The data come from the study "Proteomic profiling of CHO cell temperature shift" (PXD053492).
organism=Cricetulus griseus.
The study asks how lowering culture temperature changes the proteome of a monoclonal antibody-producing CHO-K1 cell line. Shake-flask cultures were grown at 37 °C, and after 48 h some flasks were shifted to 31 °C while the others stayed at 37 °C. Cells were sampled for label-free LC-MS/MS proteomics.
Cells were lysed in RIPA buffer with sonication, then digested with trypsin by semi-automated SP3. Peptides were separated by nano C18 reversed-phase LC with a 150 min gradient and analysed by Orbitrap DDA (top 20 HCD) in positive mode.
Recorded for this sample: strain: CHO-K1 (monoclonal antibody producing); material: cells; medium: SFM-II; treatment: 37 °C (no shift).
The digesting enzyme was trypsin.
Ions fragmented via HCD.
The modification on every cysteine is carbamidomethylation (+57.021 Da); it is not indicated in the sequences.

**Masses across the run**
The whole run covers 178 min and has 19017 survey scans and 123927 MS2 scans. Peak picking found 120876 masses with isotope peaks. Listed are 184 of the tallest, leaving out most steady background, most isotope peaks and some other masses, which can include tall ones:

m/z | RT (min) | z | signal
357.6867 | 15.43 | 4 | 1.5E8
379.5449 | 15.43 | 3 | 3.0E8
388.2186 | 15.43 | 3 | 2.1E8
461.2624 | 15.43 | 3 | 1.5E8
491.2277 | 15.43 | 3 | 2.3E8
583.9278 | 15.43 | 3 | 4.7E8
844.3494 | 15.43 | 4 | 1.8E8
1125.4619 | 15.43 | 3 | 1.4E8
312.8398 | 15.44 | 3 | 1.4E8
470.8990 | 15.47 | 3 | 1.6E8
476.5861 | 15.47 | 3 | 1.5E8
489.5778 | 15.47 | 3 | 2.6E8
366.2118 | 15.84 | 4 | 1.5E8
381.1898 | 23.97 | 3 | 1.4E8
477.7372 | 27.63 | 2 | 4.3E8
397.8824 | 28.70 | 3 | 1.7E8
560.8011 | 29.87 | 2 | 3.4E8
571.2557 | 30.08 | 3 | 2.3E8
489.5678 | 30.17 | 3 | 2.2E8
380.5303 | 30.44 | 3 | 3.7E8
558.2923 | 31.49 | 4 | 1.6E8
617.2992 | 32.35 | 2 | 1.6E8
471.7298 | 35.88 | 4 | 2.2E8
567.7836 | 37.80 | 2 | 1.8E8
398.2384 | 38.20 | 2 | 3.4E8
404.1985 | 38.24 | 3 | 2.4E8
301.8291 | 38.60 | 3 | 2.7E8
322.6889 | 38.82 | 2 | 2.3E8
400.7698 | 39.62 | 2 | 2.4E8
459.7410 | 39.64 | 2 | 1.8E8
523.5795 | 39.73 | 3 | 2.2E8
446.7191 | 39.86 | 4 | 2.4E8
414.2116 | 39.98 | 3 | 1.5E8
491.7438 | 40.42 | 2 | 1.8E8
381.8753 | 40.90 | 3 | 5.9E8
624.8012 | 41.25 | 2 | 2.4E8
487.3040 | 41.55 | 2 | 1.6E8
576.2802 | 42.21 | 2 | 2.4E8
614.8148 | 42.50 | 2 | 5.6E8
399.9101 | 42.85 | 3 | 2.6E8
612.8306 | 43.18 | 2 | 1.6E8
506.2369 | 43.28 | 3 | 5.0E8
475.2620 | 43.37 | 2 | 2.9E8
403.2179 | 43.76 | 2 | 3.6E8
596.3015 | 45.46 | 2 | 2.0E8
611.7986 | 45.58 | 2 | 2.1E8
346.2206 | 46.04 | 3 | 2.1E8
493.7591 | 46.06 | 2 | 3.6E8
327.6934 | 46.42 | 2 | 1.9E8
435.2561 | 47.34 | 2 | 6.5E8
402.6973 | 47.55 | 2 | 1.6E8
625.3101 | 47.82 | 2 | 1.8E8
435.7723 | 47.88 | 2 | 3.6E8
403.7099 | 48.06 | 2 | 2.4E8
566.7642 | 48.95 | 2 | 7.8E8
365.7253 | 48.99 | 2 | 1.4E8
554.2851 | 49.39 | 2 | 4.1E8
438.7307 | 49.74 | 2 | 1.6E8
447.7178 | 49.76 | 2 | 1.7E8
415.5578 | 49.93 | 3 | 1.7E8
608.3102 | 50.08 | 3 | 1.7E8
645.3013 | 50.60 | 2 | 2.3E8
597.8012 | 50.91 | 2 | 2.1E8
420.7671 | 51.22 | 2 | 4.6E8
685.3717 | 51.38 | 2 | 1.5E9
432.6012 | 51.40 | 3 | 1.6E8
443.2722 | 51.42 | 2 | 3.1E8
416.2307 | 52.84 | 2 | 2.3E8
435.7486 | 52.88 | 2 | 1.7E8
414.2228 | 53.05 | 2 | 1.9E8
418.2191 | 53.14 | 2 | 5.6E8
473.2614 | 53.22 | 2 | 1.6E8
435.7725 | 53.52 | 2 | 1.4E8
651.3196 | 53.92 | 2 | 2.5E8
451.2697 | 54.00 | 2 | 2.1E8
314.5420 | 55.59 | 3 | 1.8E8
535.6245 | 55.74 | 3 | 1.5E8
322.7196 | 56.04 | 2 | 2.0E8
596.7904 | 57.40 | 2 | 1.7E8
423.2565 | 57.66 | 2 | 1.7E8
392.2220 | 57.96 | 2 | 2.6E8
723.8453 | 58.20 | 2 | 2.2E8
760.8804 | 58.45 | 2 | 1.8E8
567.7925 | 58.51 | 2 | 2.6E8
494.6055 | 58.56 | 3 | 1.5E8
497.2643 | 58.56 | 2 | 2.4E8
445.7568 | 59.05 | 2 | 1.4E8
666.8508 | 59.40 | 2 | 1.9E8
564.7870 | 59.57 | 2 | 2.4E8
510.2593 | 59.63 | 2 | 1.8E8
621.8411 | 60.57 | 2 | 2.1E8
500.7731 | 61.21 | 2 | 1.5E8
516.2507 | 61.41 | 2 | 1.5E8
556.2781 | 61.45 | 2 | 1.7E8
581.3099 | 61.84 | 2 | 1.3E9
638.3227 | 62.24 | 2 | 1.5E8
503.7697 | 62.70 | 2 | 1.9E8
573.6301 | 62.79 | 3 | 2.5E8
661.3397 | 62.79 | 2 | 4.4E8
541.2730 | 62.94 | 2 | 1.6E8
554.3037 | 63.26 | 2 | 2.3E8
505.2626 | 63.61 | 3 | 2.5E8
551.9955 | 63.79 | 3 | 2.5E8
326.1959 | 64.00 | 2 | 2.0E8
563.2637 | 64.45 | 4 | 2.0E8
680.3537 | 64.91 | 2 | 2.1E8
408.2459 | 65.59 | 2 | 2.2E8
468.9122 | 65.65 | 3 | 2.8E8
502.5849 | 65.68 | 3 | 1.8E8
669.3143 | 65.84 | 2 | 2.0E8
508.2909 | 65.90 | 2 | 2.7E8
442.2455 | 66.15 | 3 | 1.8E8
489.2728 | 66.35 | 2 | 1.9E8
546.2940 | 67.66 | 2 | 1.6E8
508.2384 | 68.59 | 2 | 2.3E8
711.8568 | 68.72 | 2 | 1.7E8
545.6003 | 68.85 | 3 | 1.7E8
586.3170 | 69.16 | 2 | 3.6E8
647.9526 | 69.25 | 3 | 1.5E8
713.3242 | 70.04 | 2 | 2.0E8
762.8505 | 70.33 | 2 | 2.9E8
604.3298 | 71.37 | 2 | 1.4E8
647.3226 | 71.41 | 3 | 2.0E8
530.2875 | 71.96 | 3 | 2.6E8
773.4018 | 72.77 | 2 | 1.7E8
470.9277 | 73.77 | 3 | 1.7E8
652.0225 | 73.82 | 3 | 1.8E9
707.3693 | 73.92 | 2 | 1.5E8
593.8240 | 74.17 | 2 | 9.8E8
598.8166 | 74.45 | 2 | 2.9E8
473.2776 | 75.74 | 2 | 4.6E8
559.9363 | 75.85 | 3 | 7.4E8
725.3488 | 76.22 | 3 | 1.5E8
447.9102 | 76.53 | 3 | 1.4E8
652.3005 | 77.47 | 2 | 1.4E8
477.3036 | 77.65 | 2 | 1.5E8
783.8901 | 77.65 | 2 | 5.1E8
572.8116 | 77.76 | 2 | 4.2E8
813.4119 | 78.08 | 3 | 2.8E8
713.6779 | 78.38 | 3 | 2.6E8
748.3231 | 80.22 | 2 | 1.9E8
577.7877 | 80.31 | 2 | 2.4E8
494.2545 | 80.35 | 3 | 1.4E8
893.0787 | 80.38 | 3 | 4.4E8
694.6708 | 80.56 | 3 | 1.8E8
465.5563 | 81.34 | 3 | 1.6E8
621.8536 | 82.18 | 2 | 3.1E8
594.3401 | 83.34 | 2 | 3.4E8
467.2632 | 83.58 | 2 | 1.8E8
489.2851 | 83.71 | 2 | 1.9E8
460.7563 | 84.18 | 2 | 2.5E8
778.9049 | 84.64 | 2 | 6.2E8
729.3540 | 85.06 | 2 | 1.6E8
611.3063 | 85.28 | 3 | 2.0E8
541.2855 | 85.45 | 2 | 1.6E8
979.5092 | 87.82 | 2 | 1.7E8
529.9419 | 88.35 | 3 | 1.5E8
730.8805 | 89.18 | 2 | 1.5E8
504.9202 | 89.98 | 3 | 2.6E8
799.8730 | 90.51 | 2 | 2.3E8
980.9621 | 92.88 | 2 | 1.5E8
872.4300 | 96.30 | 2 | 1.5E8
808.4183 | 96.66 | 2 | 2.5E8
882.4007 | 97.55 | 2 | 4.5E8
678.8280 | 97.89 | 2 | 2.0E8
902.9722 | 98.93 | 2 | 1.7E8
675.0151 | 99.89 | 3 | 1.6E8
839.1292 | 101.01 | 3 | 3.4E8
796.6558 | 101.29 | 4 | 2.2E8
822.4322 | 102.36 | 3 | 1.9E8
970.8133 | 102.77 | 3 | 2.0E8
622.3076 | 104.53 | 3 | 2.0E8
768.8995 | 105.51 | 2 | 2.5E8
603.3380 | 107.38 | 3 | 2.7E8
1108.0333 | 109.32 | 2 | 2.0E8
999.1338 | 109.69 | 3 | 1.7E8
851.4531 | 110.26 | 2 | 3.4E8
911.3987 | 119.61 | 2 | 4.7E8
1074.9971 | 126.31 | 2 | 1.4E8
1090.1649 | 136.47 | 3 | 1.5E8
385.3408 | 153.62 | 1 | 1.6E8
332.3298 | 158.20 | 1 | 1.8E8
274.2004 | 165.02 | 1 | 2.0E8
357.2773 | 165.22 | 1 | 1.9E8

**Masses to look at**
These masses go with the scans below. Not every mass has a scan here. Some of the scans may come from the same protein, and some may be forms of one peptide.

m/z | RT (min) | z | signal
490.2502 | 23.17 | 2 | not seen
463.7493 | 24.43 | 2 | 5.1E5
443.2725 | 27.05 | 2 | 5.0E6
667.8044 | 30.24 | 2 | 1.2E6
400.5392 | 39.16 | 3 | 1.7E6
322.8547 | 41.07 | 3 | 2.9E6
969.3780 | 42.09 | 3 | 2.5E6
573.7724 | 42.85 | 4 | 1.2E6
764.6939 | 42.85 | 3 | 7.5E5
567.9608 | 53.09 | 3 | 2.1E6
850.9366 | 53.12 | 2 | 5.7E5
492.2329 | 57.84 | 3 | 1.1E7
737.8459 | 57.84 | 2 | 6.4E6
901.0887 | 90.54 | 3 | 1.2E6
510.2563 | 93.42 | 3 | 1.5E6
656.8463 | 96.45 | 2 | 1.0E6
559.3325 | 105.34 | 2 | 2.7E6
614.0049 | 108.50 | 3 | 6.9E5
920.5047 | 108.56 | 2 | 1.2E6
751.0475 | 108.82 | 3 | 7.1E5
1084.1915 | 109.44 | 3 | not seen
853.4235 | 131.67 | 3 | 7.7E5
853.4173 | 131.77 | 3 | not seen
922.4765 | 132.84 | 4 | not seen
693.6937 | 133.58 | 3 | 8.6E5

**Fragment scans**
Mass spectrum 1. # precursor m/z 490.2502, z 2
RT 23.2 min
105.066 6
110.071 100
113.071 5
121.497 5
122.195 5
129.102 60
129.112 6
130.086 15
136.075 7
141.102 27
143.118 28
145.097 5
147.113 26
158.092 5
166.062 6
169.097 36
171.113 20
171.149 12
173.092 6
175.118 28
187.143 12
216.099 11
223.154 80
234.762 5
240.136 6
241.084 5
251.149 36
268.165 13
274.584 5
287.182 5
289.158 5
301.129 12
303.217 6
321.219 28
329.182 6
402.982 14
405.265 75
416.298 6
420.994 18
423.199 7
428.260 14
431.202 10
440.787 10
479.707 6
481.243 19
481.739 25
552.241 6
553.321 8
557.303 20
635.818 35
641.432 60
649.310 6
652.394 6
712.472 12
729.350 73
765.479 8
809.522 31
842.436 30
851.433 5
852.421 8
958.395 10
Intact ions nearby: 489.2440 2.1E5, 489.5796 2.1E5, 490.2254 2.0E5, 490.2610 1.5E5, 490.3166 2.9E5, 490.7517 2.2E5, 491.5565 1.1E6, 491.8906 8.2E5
Peptide call: HIGDEPVGR
Est. probability: 0.98
Alternative assignments: none
From: Peptidyl-prolyl cis-trans isomerase (Ppib, G3H533)
Annotation: [(110.07, "imm H"), (223.15, "a2"), (729.35, "y7"), (251.15, "b2"), (842.44, "y8"), (175.12, "y1"), (481.74, "precursor-NH3²⁺"), (557.30, "y5"), (481.24, "precursor-H2O²⁺"), (428.26, "y4"), (423.20, "b4"), (552.24, "b5"), (129.11, "imm R"), (158.09, "y1-NH3")]

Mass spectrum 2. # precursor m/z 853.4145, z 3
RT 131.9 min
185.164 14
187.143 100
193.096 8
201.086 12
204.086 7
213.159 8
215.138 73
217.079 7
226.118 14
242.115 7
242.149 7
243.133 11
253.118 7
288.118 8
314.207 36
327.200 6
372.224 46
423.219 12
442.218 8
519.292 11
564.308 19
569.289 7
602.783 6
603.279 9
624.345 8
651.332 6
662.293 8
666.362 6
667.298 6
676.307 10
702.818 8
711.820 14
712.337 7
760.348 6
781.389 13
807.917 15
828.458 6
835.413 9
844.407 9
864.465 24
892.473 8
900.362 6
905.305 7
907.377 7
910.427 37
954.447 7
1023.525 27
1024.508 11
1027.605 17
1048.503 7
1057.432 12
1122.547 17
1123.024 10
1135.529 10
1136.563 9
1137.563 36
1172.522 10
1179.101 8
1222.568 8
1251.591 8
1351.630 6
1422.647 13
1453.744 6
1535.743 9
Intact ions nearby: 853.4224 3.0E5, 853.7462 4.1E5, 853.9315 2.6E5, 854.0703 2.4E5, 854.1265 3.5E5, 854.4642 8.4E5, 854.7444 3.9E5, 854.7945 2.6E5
Peptide call: VSLFHVSDSYSEALLEDFFPQK
Est. probability: 0.90
Alternative assignments: none
From: Protein RRP5 homolog (Pdcd11, A0A061IFF9)
Annotation: [(372.22, "y3"), (910.43, "y7"), (1023.53, "y8"), (711.82, "b13²⁺"), (1422.65, "b13"), (781.39, "y6"), (519.29, "y4"), (676.31, "b12²⁺"), (1135.53, "b10"), (1535.74, "b14"), (603.28, "b11-H2O²⁺ iso1"), (1222.57, "b11"), (702.82, "b13-H2O²⁺"), (288.12, "internal SEA"), (1351.63, "b12"), (667.30, "b12-H2O²⁺"), (666.36, "y5"), (602.78, "b11-H2O²⁺")]

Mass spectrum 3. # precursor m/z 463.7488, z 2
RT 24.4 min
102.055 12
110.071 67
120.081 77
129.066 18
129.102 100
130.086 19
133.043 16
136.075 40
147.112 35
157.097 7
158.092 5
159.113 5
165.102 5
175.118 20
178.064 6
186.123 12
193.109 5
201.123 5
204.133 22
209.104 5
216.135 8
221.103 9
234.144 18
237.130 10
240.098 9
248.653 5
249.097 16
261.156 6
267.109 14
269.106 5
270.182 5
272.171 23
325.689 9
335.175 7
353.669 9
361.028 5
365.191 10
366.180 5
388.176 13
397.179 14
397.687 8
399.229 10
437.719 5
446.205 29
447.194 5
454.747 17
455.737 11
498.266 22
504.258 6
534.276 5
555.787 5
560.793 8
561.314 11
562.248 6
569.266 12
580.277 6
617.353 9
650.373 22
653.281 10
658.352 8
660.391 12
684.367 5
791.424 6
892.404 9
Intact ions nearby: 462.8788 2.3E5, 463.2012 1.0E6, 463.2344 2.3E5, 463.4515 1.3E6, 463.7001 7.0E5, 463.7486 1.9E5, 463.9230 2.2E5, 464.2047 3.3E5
Peptide call: EHVDVISK
Est. probability: 0.99
Alternative assignments: none
From: Protein RRP5 homolog (Pdcd11, A0A061IFF9)
Annotation: [(129.10, "y1-H2O"), (110.07, "imm H"), (147.11, "y1"), (130.09, "y1-NH3"), (234.14, "y2"), (454.75, "precursor-H2O²⁺"), (249.10, "b2-H2O"), (267.11, "b2"), (660.39, "y6"), (102.06, "a1"), (399.23, "y7²⁺"), (216.14, "y2-H2O"), (580.28, "b5"), (366.18, "b3")]

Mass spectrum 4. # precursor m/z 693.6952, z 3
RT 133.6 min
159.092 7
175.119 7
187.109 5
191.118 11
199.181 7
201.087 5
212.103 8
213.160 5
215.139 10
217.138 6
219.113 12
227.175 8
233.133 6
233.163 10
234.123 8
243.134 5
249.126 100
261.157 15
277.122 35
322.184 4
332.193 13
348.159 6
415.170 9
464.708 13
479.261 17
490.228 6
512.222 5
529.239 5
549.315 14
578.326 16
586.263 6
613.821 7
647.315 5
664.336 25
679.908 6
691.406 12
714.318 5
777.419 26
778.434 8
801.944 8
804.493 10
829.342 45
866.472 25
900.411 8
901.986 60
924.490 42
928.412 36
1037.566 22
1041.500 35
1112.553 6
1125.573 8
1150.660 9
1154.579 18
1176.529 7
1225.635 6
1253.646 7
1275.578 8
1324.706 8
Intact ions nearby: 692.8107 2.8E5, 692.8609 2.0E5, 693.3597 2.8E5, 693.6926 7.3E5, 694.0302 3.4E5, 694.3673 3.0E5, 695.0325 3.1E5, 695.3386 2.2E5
Peptide call: M[Dioxidation]LAEDELRDAVLLVFANK
Est. probability: 0.85
Alternative assignments: other (0.15)
From: a variant or close relative of ADP-ribosylation factor (LOC103163515, A0A8C2LD38)
Annotation: [(249.13, "a2"), (901.99, "y16²⁺"), (277.12, "b2"), (866.47, "y15²⁺"), (479.26, "y4"), (578.33, "y5"), (261.16, "y2"), (332.19, "y3"), (691.41, "y6"), (804.49, "y7"), (801.94, "y14²⁺"), (1275.58, "b11"), (1176.53, "b10"), (348.16, "b3"), (679.91, "y12²⁺")]

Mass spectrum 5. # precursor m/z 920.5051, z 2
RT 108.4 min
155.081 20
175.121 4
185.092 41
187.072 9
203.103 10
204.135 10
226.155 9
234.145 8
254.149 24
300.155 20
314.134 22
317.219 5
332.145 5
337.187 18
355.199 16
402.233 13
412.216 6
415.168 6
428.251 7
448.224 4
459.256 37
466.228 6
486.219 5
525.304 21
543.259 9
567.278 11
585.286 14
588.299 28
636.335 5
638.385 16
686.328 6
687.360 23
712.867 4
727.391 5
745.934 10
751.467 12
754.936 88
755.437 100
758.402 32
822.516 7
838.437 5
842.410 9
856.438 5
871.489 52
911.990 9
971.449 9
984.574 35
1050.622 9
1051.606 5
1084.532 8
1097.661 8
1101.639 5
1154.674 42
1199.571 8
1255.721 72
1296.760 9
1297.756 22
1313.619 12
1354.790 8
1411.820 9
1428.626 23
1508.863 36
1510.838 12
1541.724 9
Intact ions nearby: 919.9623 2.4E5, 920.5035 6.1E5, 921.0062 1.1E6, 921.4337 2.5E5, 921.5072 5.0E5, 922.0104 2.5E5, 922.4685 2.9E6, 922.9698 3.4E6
Peptide call: TTEPGVTGLILAVEGPASK
Est. probability: 0.99
Alternative assignments: none
From: Protein RRP5 homolog (Pdcd11, A0A061IFF9)
Annotation: [(755.44, "y16²⁺ iso1"), (754.94, "y16²⁺"), (1255.72, "y13"), (871.49, "y9"), (1154.67, "y12"), (185.09, "b2-H2O"), (459.26, "y5"), (1508.86, "y16"), (984.57, "y10"), (758.40, "y8"), (588.30, "y6"), (254.15, "internal PGV"), (687.36, "y7"), (314.13, "b3-H2O"), (525.30, "internal PGVTGL"), (155.08, "internal PG"), (300.16, "internal AVE"), (355.20, "internal PGVT"), (585.29, "b6"), (402.23, "y4"), (567.28, "b6-H2O"), (203.10, "b2"), (745.93, "y16-H2O²⁺"), (187.07, "internal EG"), (1411.82, "y15"), (911.99, "precursor-NH3²⁺"), (1354.79, "y14"), (234.15, "y2"), (1097.66, "y11"), (686.33, "b7"), (412.22, "internal PGVTG"), (486.22, "b5"), (332.15, "b3"), (856.44, "b9"), (838.44, "b9-H2O")]

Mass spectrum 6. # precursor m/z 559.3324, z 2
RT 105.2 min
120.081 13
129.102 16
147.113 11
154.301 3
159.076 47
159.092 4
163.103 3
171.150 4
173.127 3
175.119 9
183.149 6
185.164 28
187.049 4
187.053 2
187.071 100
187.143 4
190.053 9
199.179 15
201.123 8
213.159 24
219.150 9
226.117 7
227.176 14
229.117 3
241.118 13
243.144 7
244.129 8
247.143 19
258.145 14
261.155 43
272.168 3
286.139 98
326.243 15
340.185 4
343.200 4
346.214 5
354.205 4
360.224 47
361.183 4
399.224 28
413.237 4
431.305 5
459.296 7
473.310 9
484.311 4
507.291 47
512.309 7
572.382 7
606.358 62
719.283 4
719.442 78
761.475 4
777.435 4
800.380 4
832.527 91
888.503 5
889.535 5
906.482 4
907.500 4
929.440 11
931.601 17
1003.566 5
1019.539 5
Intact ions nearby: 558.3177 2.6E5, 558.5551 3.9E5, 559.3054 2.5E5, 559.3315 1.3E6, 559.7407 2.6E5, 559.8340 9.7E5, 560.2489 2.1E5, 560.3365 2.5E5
Peptide call: DAVLLVFVNK
Est. probability: 0.99
Alternative assignments: none
From: ADP-ribosylation factor (LOC103163515, A0A8C2LD38)
Annotation: [(187.07, "b2"), (286.14, "b3"), (832.53, "y7"), (719.44, "y6"), (606.36, "y5"), (159.08, "a2"), (507.29, "y4"), (360.22, "y3"), (261.16, "y2"), (399.22, "b4"), (185.16, "internal VL-CO"), (213.16, "internal VL"), (247.14, "internal VF"), (931.60, "y8"), (129.10, "y1-H2O"), (199.18, "internal LL-CO"), (326.24, "internal VLL"), (258.15, "a3"), (227.18, "internal LL"), (120.08, "imm F"), (147.11, "y1"), (473.31, "internal LLVF"), (219.15, "internal VF-CO"), (244.13, "y2-NH3"), (459.30, "internal LVFV"), (243.14, "y2-H2O"), (512.31, "b5"), (346.21, "internal VFV"), (343.20, "y3-NH3"), (484.31, "a5")]

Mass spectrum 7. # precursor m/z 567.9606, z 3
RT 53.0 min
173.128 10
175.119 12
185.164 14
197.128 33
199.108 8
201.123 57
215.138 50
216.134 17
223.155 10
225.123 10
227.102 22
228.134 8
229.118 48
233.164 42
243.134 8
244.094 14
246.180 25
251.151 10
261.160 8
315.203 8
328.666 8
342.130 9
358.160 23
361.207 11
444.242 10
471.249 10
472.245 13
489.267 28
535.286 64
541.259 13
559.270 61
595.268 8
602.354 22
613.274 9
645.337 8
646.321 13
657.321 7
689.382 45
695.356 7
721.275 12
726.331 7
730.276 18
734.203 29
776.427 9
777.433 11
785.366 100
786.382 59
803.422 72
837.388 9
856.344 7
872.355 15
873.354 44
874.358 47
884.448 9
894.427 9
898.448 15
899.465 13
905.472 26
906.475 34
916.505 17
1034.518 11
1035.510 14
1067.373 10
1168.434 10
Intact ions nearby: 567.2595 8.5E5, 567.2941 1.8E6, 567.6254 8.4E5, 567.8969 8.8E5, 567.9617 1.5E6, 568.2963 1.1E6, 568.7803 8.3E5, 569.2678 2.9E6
Peptide call: SKVEDPEINSIQDVK picked at isotope +1
Est. probability: 0.99
Alternative assignments: none
From: Protein RRP5 homolog (Pdcd11, A0A061IFF9)
Annotation: [(785.37, "b7"), (803.42, "y7"), (559.27, "b5"), (689.38, "y6"), (489.27, "y4"), (246.18, "y2"), (602.35, "y5"), (216.13, "b2"), (916.51, "y8"), (898.45, "b8"), (541.26, "b5-H2O"), (361.21, "y3"), (471.25, "y4-H2O"), (444.24, "b4"), (342.13, "internal EDP"), (199.11, "b2-NH3"), (315.20, "b3"), (328.67, "b6²⁺")]

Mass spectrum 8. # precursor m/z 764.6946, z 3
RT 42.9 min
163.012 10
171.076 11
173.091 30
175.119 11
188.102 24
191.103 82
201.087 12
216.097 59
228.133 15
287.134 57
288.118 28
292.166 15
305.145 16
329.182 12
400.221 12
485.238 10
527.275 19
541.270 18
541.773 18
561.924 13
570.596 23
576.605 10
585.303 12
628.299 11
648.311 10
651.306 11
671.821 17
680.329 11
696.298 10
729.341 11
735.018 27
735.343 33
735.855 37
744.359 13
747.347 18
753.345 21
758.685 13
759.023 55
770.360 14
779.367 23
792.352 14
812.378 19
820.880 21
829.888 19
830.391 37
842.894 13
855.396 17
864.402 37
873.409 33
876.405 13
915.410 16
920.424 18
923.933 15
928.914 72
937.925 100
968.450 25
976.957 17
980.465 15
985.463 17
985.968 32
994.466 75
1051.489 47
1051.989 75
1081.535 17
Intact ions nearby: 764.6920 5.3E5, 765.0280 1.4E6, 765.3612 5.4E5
Peptide call: YKDSLHSHLSSSQSTSELNTA
Est. probability: 0.99
Alternative assignments: none
From: cyclin-dependent kinase (Cdk6, A0A8C2LII0)
Annotation: [(937.93, "b17²⁺"), (191.10, "y2"), (994.47, "b18²⁺"), (1051.99, "b19²⁺ iso1"), (928.91, "b17-H2O²⁺"), (216.10, "internal SQ"), (287.13, "y3-H2O"), (759.02, "precursor-NH3³⁺"), (1051.49, "b19²⁺"), (735.86, "b13²⁺"), (864.40, "b16-H2O²⁺"), (830.39, "b15²⁺ iso1"), (735.34, "y7"), (873.41, "b16²⁺"), (985.97, "b18-NH3²⁺"), (173.09, "y2-H2O"), (288.12, "y3-NH3"), (968.45, "b8"), (188.10, "internal SQ-CO"), (779.37, "b14²⁺"), (820.88, "b15-H2O²⁺"), (829.89, "b15²⁺"), (541.77, "b9²⁺ iso1"), (541.27, "b9²⁺"), (671.82, "b12²⁺"), (985.46, "b18-H2O²⁺"), (1081.54, "b9"), (305.15, "y3"), (292.17, "b2"), (228.13, "internal LN"), (770.36, "b14-H2O²⁺"), (758.69, "precursor-H2O³⁺"), (744.36, "b6"), (329.18, "internal LNT"), (400.22, "y4-H2O"), (628.30, "b11²⁺")]

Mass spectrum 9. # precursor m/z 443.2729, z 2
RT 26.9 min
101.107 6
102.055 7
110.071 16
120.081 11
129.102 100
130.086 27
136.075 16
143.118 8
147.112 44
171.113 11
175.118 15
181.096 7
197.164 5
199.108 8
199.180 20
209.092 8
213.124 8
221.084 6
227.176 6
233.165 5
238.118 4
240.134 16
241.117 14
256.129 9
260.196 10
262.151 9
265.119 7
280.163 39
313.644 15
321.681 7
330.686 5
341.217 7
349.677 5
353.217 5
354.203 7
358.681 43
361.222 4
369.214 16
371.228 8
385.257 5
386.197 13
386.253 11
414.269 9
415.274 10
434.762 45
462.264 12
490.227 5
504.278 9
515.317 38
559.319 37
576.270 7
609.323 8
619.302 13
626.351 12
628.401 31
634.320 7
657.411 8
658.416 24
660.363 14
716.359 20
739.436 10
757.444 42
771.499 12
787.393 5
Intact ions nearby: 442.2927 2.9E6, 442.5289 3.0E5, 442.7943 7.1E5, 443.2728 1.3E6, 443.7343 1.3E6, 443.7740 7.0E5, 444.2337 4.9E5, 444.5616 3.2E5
Peptide call: KELPSALK
Est. probability: 0.80
Alternative assignments: other (0.20)
From: Annexin (Anxa2, A0A8C2QG32), if the peptide is right
Annotation: [(129.10, "y1-H2O"), (434.76, "precursor-NH3²⁺"), (147.11, "y1"), (757.44, "y7"), (515.32, "y5"), (628.40, "y6"), (130.09, "y1-NH3"), (240.13, "b2-H2O"), (369.21, "internal LPSA"), (241.12, "b2-NH3"), (626.35, "b6"), (739.44, "b7"), (260.20, "y2"), (256.13, "internal PSA"), (371.23, "b3"), (609.32, "b6-NH3"), (102.06, "imm E"), (354.20, "b3-NH3"), (101.11, "a1"), (353.22, "b3-H2O"), (238.12, "internal PSA-H2O")]

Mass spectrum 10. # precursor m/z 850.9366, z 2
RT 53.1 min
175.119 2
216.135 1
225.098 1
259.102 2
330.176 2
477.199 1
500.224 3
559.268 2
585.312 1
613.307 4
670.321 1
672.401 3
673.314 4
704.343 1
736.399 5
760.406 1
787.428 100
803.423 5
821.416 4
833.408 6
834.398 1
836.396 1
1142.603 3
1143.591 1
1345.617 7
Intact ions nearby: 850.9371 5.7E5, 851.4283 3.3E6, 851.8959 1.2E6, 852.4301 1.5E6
Peptide call: SKVEDPEINSIQDVK
Est. probability: 0.60
Alternative assignments: other (0.40)
From: Protein RRP5 homolog (Pdcd11, A0A061IFF9), if the peptide is right
Annotation: [(803.42, "y7"), (1142.60, "y10"), (559.27, "b5"), (216.14, "b2")]

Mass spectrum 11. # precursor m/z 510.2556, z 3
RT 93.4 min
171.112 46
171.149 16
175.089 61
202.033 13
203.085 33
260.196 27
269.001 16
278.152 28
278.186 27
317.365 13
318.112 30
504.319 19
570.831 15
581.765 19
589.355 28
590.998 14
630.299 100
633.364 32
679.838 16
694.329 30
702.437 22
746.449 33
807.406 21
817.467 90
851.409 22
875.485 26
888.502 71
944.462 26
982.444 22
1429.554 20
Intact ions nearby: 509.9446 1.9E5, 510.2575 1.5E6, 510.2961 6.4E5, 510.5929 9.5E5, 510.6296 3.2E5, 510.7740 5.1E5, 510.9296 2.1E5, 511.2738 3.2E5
Peptide call: GLVPSMHLGDIMMK
Est. probability: 0.90
Alternative assignments: none
From: Protein RRP5 homolog (Pdcd11, A0A061IFF9)
Annotation: [(630.30, "y11²⁺"), (171.11, "b2"), (694.33, "y6"), (278.15, "y2"), (944.46, "y8"), (807.41, "y7"), (581.77, "y10²⁺"), (679.84, "y12²⁺")]
Probable co-eluting peptide: MADLSELLK, 2+, precursor 510.27. Ions: b2 203.09, y2 260.20, b3 318.11, y5 589.36, y6 702.44, y7 817.47, y8 888.50

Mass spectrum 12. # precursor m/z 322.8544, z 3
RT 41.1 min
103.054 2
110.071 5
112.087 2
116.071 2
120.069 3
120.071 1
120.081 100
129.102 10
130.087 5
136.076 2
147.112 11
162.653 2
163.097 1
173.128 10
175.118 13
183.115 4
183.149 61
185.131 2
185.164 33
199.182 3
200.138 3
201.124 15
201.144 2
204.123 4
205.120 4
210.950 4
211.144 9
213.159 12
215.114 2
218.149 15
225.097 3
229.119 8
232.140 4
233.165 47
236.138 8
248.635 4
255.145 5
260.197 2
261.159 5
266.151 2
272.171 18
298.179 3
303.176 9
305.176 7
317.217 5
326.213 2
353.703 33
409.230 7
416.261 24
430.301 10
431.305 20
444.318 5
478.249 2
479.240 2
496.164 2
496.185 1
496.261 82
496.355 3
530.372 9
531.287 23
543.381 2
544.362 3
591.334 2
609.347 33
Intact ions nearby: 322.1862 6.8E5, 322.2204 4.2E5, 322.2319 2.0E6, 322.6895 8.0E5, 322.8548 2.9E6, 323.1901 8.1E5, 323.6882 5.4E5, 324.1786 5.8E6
Peptide call: FLPISHPR
Est. probability: 0.99
Alternative assignments: none
From: Protein RRP5 homolog (Pdcd11, A0A061IFF9)
Annotation: [(120.08, "imm F"), (496.26, "y4"), (183.15, "internal LP-CO"), (233.17, "a2"), (609.35, "y5"), (353.70, "y6²⁺"), (272.17, "y2"), (201.12, "internal IS"), (175.12, "y1"), (173.13, "internal IS-CO"), (211.14, "internal LP"), (236.14, "y6³⁺"), (305.18, "y5²⁺"), (409.23, "y3"), (255.15, "y2-NH3"), (261.16, "b2"), (110.07, "imm H"), (248.64, "y4²⁺"), (205.12, "y3²⁺"), (225.10, "internal SH"), (479.24, "y4-NH3"), (591.33, "y5-H2O"), (478.25, "y4-H2O"), (112.09, "imm R-NH3")]

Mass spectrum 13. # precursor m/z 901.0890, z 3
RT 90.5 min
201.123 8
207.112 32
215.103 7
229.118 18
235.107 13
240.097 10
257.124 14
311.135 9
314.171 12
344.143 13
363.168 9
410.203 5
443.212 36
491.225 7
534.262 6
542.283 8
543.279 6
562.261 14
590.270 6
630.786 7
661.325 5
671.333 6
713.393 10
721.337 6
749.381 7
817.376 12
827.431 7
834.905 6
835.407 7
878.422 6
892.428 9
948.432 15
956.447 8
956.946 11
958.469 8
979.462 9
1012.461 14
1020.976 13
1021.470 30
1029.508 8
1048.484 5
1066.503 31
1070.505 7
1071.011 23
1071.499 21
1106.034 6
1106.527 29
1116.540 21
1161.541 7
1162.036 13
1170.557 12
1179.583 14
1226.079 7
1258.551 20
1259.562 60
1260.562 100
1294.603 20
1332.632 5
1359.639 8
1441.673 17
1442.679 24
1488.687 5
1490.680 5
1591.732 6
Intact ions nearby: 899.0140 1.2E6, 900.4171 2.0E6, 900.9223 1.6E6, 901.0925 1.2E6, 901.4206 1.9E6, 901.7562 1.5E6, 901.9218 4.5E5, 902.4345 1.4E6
Peptide call: SFQQAVEQDNLFDISTEEESTKR
Est. probability: 0.99
Alternative assignments: none
From: Protein RRP5 homolog (Pdcd11, A0A061IFF9)
Annotation: [(1260.56, "b11"), (207.11, "a2"), (1066.50, "y9"), (1021.47, "y17²⁺ iso1"), (1442.68, "y12 iso1"), (1294.60, "y11"), (229.12, "internal VE"), (1441.67, "y12"), (562.26, "b5"), (257.12, "internal QQ"), (1179.58, "y10"), (1012.46, "y17-NH3²⁺"), (235.11, "b2"), (1162.04, "y20-NH3²⁺ iso1"), (1020.98, "y17²⁺"), (956.95, "y16²⁺ iso1"), (363.17, "b3"), (979.46, "y8"), (892.43, "y15²⁺"), (201.12, "internal IS"), (956.45, "y16²⁺"), (1161.54, "y20-NH3²⁺"), (1070.51, "y18²⁺"), (835.41, "y14²⁺ iso1"), (491.23, "b4"), (749.38, "y6"), (1106.03, "y19²⁺"), (878.42, "y7"), (834.91, "y14²⁺"), (721.34, "y12²⁺"), (1048.48, "y9-H2O"), (661.33, "b6")]
Probable co-eluting peptide: VDVEVPDVDLECPDAK, 2+, precursor 900.42. Ions: b2 215.10, b3 314.17, b4 443.21, b5 542.28, y11 1258.55

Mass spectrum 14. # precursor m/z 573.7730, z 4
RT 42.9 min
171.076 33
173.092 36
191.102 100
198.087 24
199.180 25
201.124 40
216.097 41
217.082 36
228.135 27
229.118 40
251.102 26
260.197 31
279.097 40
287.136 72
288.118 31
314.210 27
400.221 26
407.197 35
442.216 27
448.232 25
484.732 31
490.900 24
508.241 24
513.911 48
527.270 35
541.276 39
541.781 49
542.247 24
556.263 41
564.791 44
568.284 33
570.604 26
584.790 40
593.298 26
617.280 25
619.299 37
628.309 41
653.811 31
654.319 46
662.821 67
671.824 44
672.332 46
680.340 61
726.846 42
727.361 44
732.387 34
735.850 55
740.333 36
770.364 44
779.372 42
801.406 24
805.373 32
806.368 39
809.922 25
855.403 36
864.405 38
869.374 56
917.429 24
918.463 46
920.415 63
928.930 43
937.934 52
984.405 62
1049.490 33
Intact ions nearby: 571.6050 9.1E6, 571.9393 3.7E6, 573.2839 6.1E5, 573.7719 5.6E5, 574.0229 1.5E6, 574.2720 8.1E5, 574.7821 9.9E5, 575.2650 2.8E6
The same neutral mass as scan 8, at another charge and at about the same time. Recurring here: that scan's b9²⁺, b11²⁺, b12²⁺, b13²⁺, b14²⁺, b17²⁺ and y2.
Peptide call: YKDSLHSHLSSSQSTSELNTA
Est. probability: 0.98
Alternative assignments: none
From: cyclin-dependent kinase (Cdk6, A0A8C2LII0)
Annotation: [(191.10, "y2"), (287.14, "y3-H2O"), (662.82, "b12-H2O²⁺"), (735.85, "b13²⁺"), (937.93, "b17²⁺"), (541.78, "b9²⁺ iso1"), (671.82, "b12²⁺"), (770.36, "b14-H2O²⁺"), (928.93, "b17-H2O²⁺"), (726.85, "b13-H2O²⁺"), (779.37, "b14²⁺"), (628.31, "b11²⁺"), (584.79, "b10²⁺"), (541.28, "b9²⁺"), (864.41, "b16-H2O²⁺"), (619.30, "b11-H2O²⁺"), (173.09, "y2-H2O"), (407.20, "b3"), (805.37, "y8-NH3"), (484.73, "b8²⁺"), (288.12, "y3-NH3"), (400.22, "y4-H2O"), (617.28, "y6-NH3"), (490.90, "b13³⁺")]

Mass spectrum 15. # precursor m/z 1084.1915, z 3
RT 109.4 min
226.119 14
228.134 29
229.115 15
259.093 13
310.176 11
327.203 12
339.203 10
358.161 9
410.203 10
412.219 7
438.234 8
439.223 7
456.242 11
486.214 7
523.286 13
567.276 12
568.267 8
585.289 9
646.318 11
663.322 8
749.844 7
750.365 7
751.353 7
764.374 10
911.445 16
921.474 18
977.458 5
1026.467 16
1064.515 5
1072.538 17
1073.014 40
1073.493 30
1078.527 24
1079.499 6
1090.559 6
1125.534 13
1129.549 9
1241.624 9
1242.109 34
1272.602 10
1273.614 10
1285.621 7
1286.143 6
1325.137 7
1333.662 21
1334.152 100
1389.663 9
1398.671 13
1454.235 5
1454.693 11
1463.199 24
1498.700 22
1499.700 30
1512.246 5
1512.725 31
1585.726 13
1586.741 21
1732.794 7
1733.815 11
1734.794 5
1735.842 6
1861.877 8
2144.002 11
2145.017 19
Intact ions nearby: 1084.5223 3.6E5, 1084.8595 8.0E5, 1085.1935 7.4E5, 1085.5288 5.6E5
Peptide call: QVVEEPSPQLPADKFSPEFVDFTSQCLR
Est. probability: 0.99
Alternative assignments: none
From: mitogen-activated protein kinase kinase (Map2k3, A0A8C2QPB0)
Annotation: [(1499.70, "y12 iso1"), (228.13, "b2"), (1078.53, "precursor-NH3³⁺"), (1498.70, "y12"), (1586.74, "y13 iso1"), (1333.66, "y23²⁺"), (2145.02, "y18 iso1"), (1026.47, "y8"), (911.45, "y7"), (1585.73, "y13"), (523.29, "internal PSPQL"), (1125.53, "y9"), (567.28, "b5-H2O"), (327.20, "b3"), (2144.00, "y18"), (456.24, "b4"), (310.18, "b3-NH3"), (646.32, "internal PADKFS"), (1273.61, "y10 iso1"), (764.37, "y6"), (339.20, "internal PQL"), (1272.60, "y10"), (410.20, "internal PSPQ"), (358.16, "internal VEE"), (1241.62, "y21²⁺"), (585.29, "b5"), (1389.66, "y24-NH3²⁺"), (663.32, "y5"), (438.23, "b4-H2O"), (568.27, "b5-NH3"), (1325.14, "y23-NH3²⁺"), (1732.79, "y14"), (1285.62, "b23-H2O²⁺"), (412.22, "internal PADK"), (751.35, "b7-H2O"), (439.22, "b4-NH3"), (749.84, "y12²⁺"), (1090.56, "b10-NH3"), (1735.84, "b16-NH3"), (1512.25, "y26²⁺"), (977.46, "b9-NH3")]

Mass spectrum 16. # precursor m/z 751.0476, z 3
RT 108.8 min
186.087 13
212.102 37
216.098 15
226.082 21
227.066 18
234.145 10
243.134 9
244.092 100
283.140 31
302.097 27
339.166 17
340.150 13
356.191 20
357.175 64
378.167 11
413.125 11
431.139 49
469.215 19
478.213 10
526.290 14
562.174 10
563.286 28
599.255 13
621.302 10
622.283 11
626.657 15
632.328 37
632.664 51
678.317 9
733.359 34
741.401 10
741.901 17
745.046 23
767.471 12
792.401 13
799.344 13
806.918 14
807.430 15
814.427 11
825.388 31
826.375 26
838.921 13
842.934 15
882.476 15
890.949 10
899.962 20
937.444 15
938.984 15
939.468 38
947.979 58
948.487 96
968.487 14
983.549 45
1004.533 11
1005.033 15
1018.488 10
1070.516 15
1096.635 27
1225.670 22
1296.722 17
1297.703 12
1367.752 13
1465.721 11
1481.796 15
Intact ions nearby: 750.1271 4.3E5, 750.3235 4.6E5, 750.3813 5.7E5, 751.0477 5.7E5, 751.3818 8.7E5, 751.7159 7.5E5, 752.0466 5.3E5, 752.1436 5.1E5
Peptide call: QDLPNAMNAAEITDKLGLHSL
Est. probability: 0.99
Alternative assignments: none
From: ADP-ribosylation factor (LOC103163515, A0A8C2LD38)
Annotation: [(244.09, "b2"), (948.49, "b18²⁺"), (357.18, "b3"), (947.98, "y18²⁺"), (632.66, "y18³⁺ iso1"), (983.55, "y9"), (939.47, "b18-H2O²⁺"), (212.10, "internal PN"), (632.33, "y18³⁺"), (283.14, "internal PNA"), (1096.64, "y10"), (745.05, "precursor-H2O³⁺"), (1225.67, "y11"), (226.08, "b2-H2O"), (356.19, "y3"), (227.07, "b2-NH3"), (339.17, "b3-H2O"), (1296.72, "y12"), (741.90, "y14²⁺ iso1"), (1481.80, "y14"), (938.98, "y18-H2O²⁺"), (216.10, "a2"), (1005.03, "y19²⁺ iso1"), (526.29, "y5"), (806.92, "y15²⁺"), (599.26, "internal PNAMNA"), (186.09, "internal NA"), (1367.75, "y13"), (340.15, "b3-NH3"), (767.47, "y7"), (622.28, "b6-NH3"), (1004.53, "y19²⁺"), (621.30, "b6-H2O"), (890.95, "y17-NH3²⁺"), (741.40, "y14²⁺"), (243.13, "internal EI")]

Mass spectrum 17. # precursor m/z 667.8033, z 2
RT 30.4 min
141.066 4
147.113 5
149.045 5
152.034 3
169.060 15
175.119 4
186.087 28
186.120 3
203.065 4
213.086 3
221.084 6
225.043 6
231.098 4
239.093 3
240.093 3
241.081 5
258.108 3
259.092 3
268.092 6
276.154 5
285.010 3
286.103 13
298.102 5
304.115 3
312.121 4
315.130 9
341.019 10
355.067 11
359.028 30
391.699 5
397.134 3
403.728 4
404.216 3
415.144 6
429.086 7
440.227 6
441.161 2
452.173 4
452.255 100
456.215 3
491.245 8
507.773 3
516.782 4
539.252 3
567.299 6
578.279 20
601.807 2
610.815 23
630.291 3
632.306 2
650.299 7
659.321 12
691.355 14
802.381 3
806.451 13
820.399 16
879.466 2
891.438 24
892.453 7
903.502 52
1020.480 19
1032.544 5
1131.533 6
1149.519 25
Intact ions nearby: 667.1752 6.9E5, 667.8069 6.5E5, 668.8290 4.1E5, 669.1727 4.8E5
Peptide call: GQEEAELSSQEK
Est. probability: 0.99
Alternative assignments: none
From: Protein RRP5 homolog (Pdcd11, A0A061IFF9)
Annotation: [(186.09, "b2"), (1149.52, "y10"), (891.44, "y8"), (578.28, "y5"), (1020.48, "y9"), (820.40, "y7"), (169.06, "b2-NH3"), (691.36, "y6"), (315.13, "b3"), (491.25, "y4"), (1131.53, "y10-H2O"), (298.10, "b3-NH3"), (276.15, "y2"), (147.11, "y1"), (404.22, "y3"), (630.29, "y11-H2O²⁺"), (802.38, "y7-H2O")]

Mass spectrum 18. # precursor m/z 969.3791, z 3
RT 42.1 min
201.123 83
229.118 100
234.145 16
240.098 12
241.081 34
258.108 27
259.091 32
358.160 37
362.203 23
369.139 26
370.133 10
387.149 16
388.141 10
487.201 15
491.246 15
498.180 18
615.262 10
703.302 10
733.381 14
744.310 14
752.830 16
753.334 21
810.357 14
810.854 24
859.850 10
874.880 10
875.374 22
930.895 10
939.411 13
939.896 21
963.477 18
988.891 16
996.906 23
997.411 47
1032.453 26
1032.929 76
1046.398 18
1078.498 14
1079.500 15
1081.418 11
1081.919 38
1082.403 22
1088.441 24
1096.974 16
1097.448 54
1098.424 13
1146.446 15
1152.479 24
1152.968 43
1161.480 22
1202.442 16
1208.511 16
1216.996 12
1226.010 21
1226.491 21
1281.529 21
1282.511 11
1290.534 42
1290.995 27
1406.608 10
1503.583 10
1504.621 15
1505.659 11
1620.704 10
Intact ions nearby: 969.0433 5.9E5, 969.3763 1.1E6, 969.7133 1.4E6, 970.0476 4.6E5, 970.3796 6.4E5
Peptide call: no peptide assigned

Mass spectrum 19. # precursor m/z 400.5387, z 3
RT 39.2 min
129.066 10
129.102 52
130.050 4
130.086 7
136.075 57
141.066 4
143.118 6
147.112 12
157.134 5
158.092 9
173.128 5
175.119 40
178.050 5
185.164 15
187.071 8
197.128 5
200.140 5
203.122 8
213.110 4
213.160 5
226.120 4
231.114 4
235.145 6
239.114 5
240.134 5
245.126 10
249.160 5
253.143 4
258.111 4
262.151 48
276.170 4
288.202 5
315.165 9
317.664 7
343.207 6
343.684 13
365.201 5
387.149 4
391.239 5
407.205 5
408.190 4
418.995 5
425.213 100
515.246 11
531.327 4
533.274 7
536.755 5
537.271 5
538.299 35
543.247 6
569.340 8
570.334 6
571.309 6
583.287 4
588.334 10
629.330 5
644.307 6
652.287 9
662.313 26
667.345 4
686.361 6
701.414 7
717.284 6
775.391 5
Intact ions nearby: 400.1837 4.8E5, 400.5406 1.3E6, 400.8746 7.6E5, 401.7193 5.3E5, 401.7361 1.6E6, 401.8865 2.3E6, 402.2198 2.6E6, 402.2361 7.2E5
Peptide call: FKEAGELYSR
Est. probability: 0.98
Alternative assignments: none
From: Protein RRP5 homolog (Pdcd11, A0A061IFF9)
Annotation: [(425.21, "y3"), (136.08, "imm Y"), (262.15, "y2"), (175.12, "y1"), (538.30, "y4"), (662.31, "b6"), (129.07, "internal AG"), (245.13, "y2-NH3"), (158.09, "y1-NH3"), (187.07, "internal GE"), (533.27, "b5"), (644.31, "b6-H2O"), (407.21, "y3-H2O"), (775.39, "b7"), (387.15, "internal EAGE"), (276.17, "b2"), (213.11, "y3²⁺"), (408.19, "y3-NH3"), (667.35, "y5"), (258.11, "internal EAG")]

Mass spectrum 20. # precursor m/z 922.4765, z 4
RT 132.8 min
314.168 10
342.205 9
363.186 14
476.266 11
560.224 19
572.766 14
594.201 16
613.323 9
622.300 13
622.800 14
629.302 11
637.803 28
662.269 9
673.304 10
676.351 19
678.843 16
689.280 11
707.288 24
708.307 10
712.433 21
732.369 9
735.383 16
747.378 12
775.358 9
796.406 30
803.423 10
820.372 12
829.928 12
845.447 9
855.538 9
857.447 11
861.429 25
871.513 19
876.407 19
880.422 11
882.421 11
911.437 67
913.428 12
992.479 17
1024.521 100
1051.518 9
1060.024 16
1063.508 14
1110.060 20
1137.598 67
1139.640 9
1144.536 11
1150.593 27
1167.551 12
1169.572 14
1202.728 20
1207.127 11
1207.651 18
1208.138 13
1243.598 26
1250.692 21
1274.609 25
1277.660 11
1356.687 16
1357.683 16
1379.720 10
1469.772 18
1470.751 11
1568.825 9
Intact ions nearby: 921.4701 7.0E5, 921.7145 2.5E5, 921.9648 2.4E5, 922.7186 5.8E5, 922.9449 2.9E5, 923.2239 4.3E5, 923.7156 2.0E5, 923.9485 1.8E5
Peptide call: MLAEDELRDAVLLVFVNKQDLPNAMNAAEITDK
Est. probability: 0.90
Alternative assignments: none
From: ADP-ribosylation factor (LOC103163515, A0A8C2LD38)
Annotation: [(637.80, "y12²⁺"), (1150.59, "b20²⁺"), (1243.60, "b11"), (1274.61, "y12"), (861.43, "y8"), (676.35, "y6"), (1469.77, "b13"), (992.48, "y9"), (1357.68, "b12 iso1"), (1356.69, "b12"), (678.84, "b12²⁺"), (1060.02, "y19²⁺"), (735.38, "b13²⁺"), (363.19, "y3"), (572.77, "b10²⁺"), (1063.51, "y10"), (622.80, "b11²⁺ iso1"), (622.30, "b11²⁺"), (747.38, "y7"), (1470.75, "b26²⁺"), (689.28, "b6"), (629.30, "y12-NH3²⁺"), (1144.54, "b10"), (1207.13, "b21²⁺"), (476.27, "y4"), (314.17, "internal LAE"), (1051.52, "y19-NH3²⁺"), (1568.83, "b14")]

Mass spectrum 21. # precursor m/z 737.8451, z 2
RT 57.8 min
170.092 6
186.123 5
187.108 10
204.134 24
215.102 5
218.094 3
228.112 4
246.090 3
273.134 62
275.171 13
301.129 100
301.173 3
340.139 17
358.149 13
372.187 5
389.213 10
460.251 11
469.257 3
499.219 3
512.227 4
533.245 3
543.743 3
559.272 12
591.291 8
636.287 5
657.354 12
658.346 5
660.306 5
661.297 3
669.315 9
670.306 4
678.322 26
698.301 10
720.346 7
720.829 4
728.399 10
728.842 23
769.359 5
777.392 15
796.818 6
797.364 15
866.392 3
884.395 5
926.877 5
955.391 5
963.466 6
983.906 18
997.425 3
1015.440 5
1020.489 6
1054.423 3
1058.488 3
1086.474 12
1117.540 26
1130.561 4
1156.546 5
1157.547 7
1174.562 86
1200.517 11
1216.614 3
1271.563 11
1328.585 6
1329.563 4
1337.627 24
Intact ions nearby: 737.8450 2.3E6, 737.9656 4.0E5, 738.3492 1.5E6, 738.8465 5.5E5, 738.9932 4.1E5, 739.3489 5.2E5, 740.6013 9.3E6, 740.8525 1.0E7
Peptide call: HYGPGWVSMANAGK
Est. probability: 0.99
Alternative assignments: none
From: Peptidyl-prolyl cis-trans isomerase (Ppib, G3H533)
Annotation: [(301.13, "b2"), (1174.56, "y12"), (273.13, "a2"), (678.32, "y7"), (1117.54, "y11"), (1337.63, "y13"), (204.13, "y2"), (728.84, "precursor-H2O²⁺"), (340.14, "b3-H2O"), (777.39, "y8"), (797.36, "b7"), (275.17, "y3"), (358.15, "b3"), (559.27, "y11²⁺"), (1086.47, "b10"), (1271.56, "b12"), (1200.52, "b11"), (460.25, "y5"), (389.21, "y4"), (698.30, "b6"), (187.11, "y2-NH3"), (669.32, "y13²⁺"), (591.29, "y6"), (1157.55, "y12-NH3"), (1328.59, "b13"), (1020.49, "y10"), (963.47, "y9"), (660.31, "y7-H2O"), (372.19, "y4-NH3"), (884.40, "b8"), (1015.44, "b9"), (186.12, "y2-H2O"), (636.29, "b12²⁺"), (1156.55, "y12-H2O"), (670.31, "a6"), (512.23, "b5"), (499.22, "b9-H2O²⁺"), (866.39, "b8-H2O"), (543.74, "b10²⁺"), (1058.49, "a10"), (661.30, "y7-NH3"), (997.43, "b9-H2O")]

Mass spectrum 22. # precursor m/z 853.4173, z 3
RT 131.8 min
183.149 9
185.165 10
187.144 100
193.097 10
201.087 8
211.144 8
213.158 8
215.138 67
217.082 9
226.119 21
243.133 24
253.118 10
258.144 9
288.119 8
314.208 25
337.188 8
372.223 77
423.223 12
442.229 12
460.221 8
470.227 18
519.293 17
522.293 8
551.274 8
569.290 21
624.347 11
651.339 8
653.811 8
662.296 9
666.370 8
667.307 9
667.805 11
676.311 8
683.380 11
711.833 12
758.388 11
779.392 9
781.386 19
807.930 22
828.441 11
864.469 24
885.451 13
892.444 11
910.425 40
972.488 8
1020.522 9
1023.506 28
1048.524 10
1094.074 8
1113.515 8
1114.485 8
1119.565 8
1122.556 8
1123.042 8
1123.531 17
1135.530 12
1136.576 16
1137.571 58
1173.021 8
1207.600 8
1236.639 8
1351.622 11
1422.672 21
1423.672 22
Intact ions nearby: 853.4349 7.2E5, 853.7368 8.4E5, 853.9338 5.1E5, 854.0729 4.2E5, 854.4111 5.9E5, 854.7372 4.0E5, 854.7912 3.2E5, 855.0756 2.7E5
The same precursor as scan 2 and at about the same time. Recurring here: that scan's b13, b13²⁺, y3, y4, y5, y6, y7 and y8.
Peptide call: VSLFHVSDSYSEALLEDFFPQK
Est. probability: 0.99
Alternative assignments: none
From: Protein RRP5 homolog (Pdcd11, A0A061IFF9)
Annotation: [(372.22, "y3"), (910.43, "y7"), (1023.51, "y8"), (1423.67, "b13 iso1"), (1422.67, "b13"), (781.39, "y6"), (519.29, "y4"), (885.45, "b8"), (711.83, "b13²⁺"), (1135.53, "b10"), (683.38, "b6"), (667.81, "b12-H2O²⁺ iso1"), (1351.62, "b12"), (667.31, "b12-H2O²⁺"), (258.14, "y2-NH3"), (676.31, "b12²⁺"), (288.12, "internal SEA"), (1119.57, "y9-NH3"), (972.49, "b9"), (666.37, "y5")]

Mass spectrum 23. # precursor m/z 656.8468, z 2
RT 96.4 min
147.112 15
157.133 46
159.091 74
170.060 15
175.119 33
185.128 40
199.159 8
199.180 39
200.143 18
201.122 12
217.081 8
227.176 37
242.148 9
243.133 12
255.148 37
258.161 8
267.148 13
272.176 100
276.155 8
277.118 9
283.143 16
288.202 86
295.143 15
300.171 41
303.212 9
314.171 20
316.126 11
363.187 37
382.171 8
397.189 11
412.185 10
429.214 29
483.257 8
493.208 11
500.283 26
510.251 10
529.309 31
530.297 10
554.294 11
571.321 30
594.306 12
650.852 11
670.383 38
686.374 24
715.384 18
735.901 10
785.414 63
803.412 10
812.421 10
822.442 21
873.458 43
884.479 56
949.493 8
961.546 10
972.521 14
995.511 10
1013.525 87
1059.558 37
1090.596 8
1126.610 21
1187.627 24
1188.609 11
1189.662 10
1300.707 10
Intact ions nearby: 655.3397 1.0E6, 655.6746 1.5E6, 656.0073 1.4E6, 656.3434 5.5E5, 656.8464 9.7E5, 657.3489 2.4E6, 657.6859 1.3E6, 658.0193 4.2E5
Peptide call: WLEVDVAPDIR
Est. probability: 0.99
Alternative assignments: none
From: Protein RRP5 homolog (Pdcd11, A0A061IFF9)
Annotation: [(272.18, "a2"), (1013.53, "y9"), (288.20, "y2"), (159.09, "imm W"), (785.41, "y7"), (884.48, "y8"), (300.17, "b2"), (670.38, "y6"), (175.12, "y1"), (571.32, "y5"), (429.21, "b3"), (500.28, "y4"), (1126.61, "y10"), (243.13, "internal LE"), (554.29, "y5-NH3"), (995.51, "y9-H2O"), (483.26, "y4-NH3")]
Probable co-eluting peptide: LAEWVAIQSVSAWPEKR, 3+, precursor 657.35. Ions: b2 185.13, y2 303.21, b3 314.17, y4 529.31, y5 715.38, y7 873.46, y8 972.52, y9 1059.56, y11 1300.71

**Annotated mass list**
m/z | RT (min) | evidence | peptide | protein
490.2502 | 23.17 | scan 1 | HIGDEPVGR | Ppib
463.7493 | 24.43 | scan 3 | EHVDVISK | Pdcd11
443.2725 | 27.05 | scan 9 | KELPSALK (uncertain) | Anxa2, if the peptide is right
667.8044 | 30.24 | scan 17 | GQEEAELSSQEK | Pdcd11
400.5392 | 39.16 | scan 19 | FKEAGELYSR | Pdcd11
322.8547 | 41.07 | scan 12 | FLPISHPR | Pdcd11
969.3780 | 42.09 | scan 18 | unknown | -
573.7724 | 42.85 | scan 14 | YKDSLHSHLSSSQSTSELNTA | Cdk6
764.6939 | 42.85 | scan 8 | YKDSLHSHLSSSQSTSELNTA | Cdk6
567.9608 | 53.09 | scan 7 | SKVEDPEINSIQDVK picked at isotope +1 | Pdcd11
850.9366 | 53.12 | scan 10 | SKVEDPEINSIQDVK (uncertain) | Pdcd11, if the peptide is right
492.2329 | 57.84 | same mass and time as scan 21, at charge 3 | HYGPGWVSMANAGK | Ppib
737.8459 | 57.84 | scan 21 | HYGPGWVSMANAGK | Ppib
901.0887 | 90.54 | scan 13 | SFQQAVEQDNLFDISTEEESTKR | Pdcd11
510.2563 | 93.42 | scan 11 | GLVPSMHLGDIMMK | Pdcd11
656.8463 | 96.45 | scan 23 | WLEVDVAPDIR | Pdcd11
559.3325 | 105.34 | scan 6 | DAVLLVFVNK | ADP-ribosylation factor (A0A8C2LD38)
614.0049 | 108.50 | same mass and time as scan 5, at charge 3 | TTEPGVTGLILAVEGPASK | Pdcd11
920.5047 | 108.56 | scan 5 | TTEPGVTGLILAVEGPASK | Pdcd11
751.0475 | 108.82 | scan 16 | QDLPNAMNAAEITDKLGLHSL | ADP-ribosylation factor (A0A8C2LD38)
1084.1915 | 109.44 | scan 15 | QVVEEPSPQLPADKFSPEFVDFTSQCLR | Map2k3
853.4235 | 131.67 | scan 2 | VSLFHVSDSYSEALLEDFFPQK | Pdcd11
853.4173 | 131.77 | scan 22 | VSLFHVSDSYSEALLEDFFPQK | Pdcd11
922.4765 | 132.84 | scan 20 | MLAEDELRDAVLLVFVNKQDLPNAMNAAEITDK | ADP-ribosylation factor (A0A8C2LD38)
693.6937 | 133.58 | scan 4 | M[Dioxidation]LAEDELRDAVLLVFANK | a variant or close relative of ADP-ribosylation factor (A0A8C2LD38)

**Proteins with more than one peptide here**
- Scans 1 and 21: 2 peptides of Peptidyl-prolyl cis-trans isomerase (Ppib, G3H533). These scans cover residues 51-59 and 132-145 of its 216 residues.
- Scans 2, 3, 5, 7, 11, 12, 13, 17, 19, 22 and 23: 10 peptides of Protein RRP5 homolog (Pdcd11, A0A061IFF9). These scans cover residues 22-44, 478-491, 981-999, 1104-1111, 1167-1177, 1260-1281, 1310-1324, 1448-1459, 1706-1715 and 1758-1765 of its 1870 residues. Scan 10 may belong here too.
- Scans 4, 6, 16 and 20: 4 peptides of ADP-ribosylation factor (LOC103163515, A0A8C2LD38) or of its close relatives.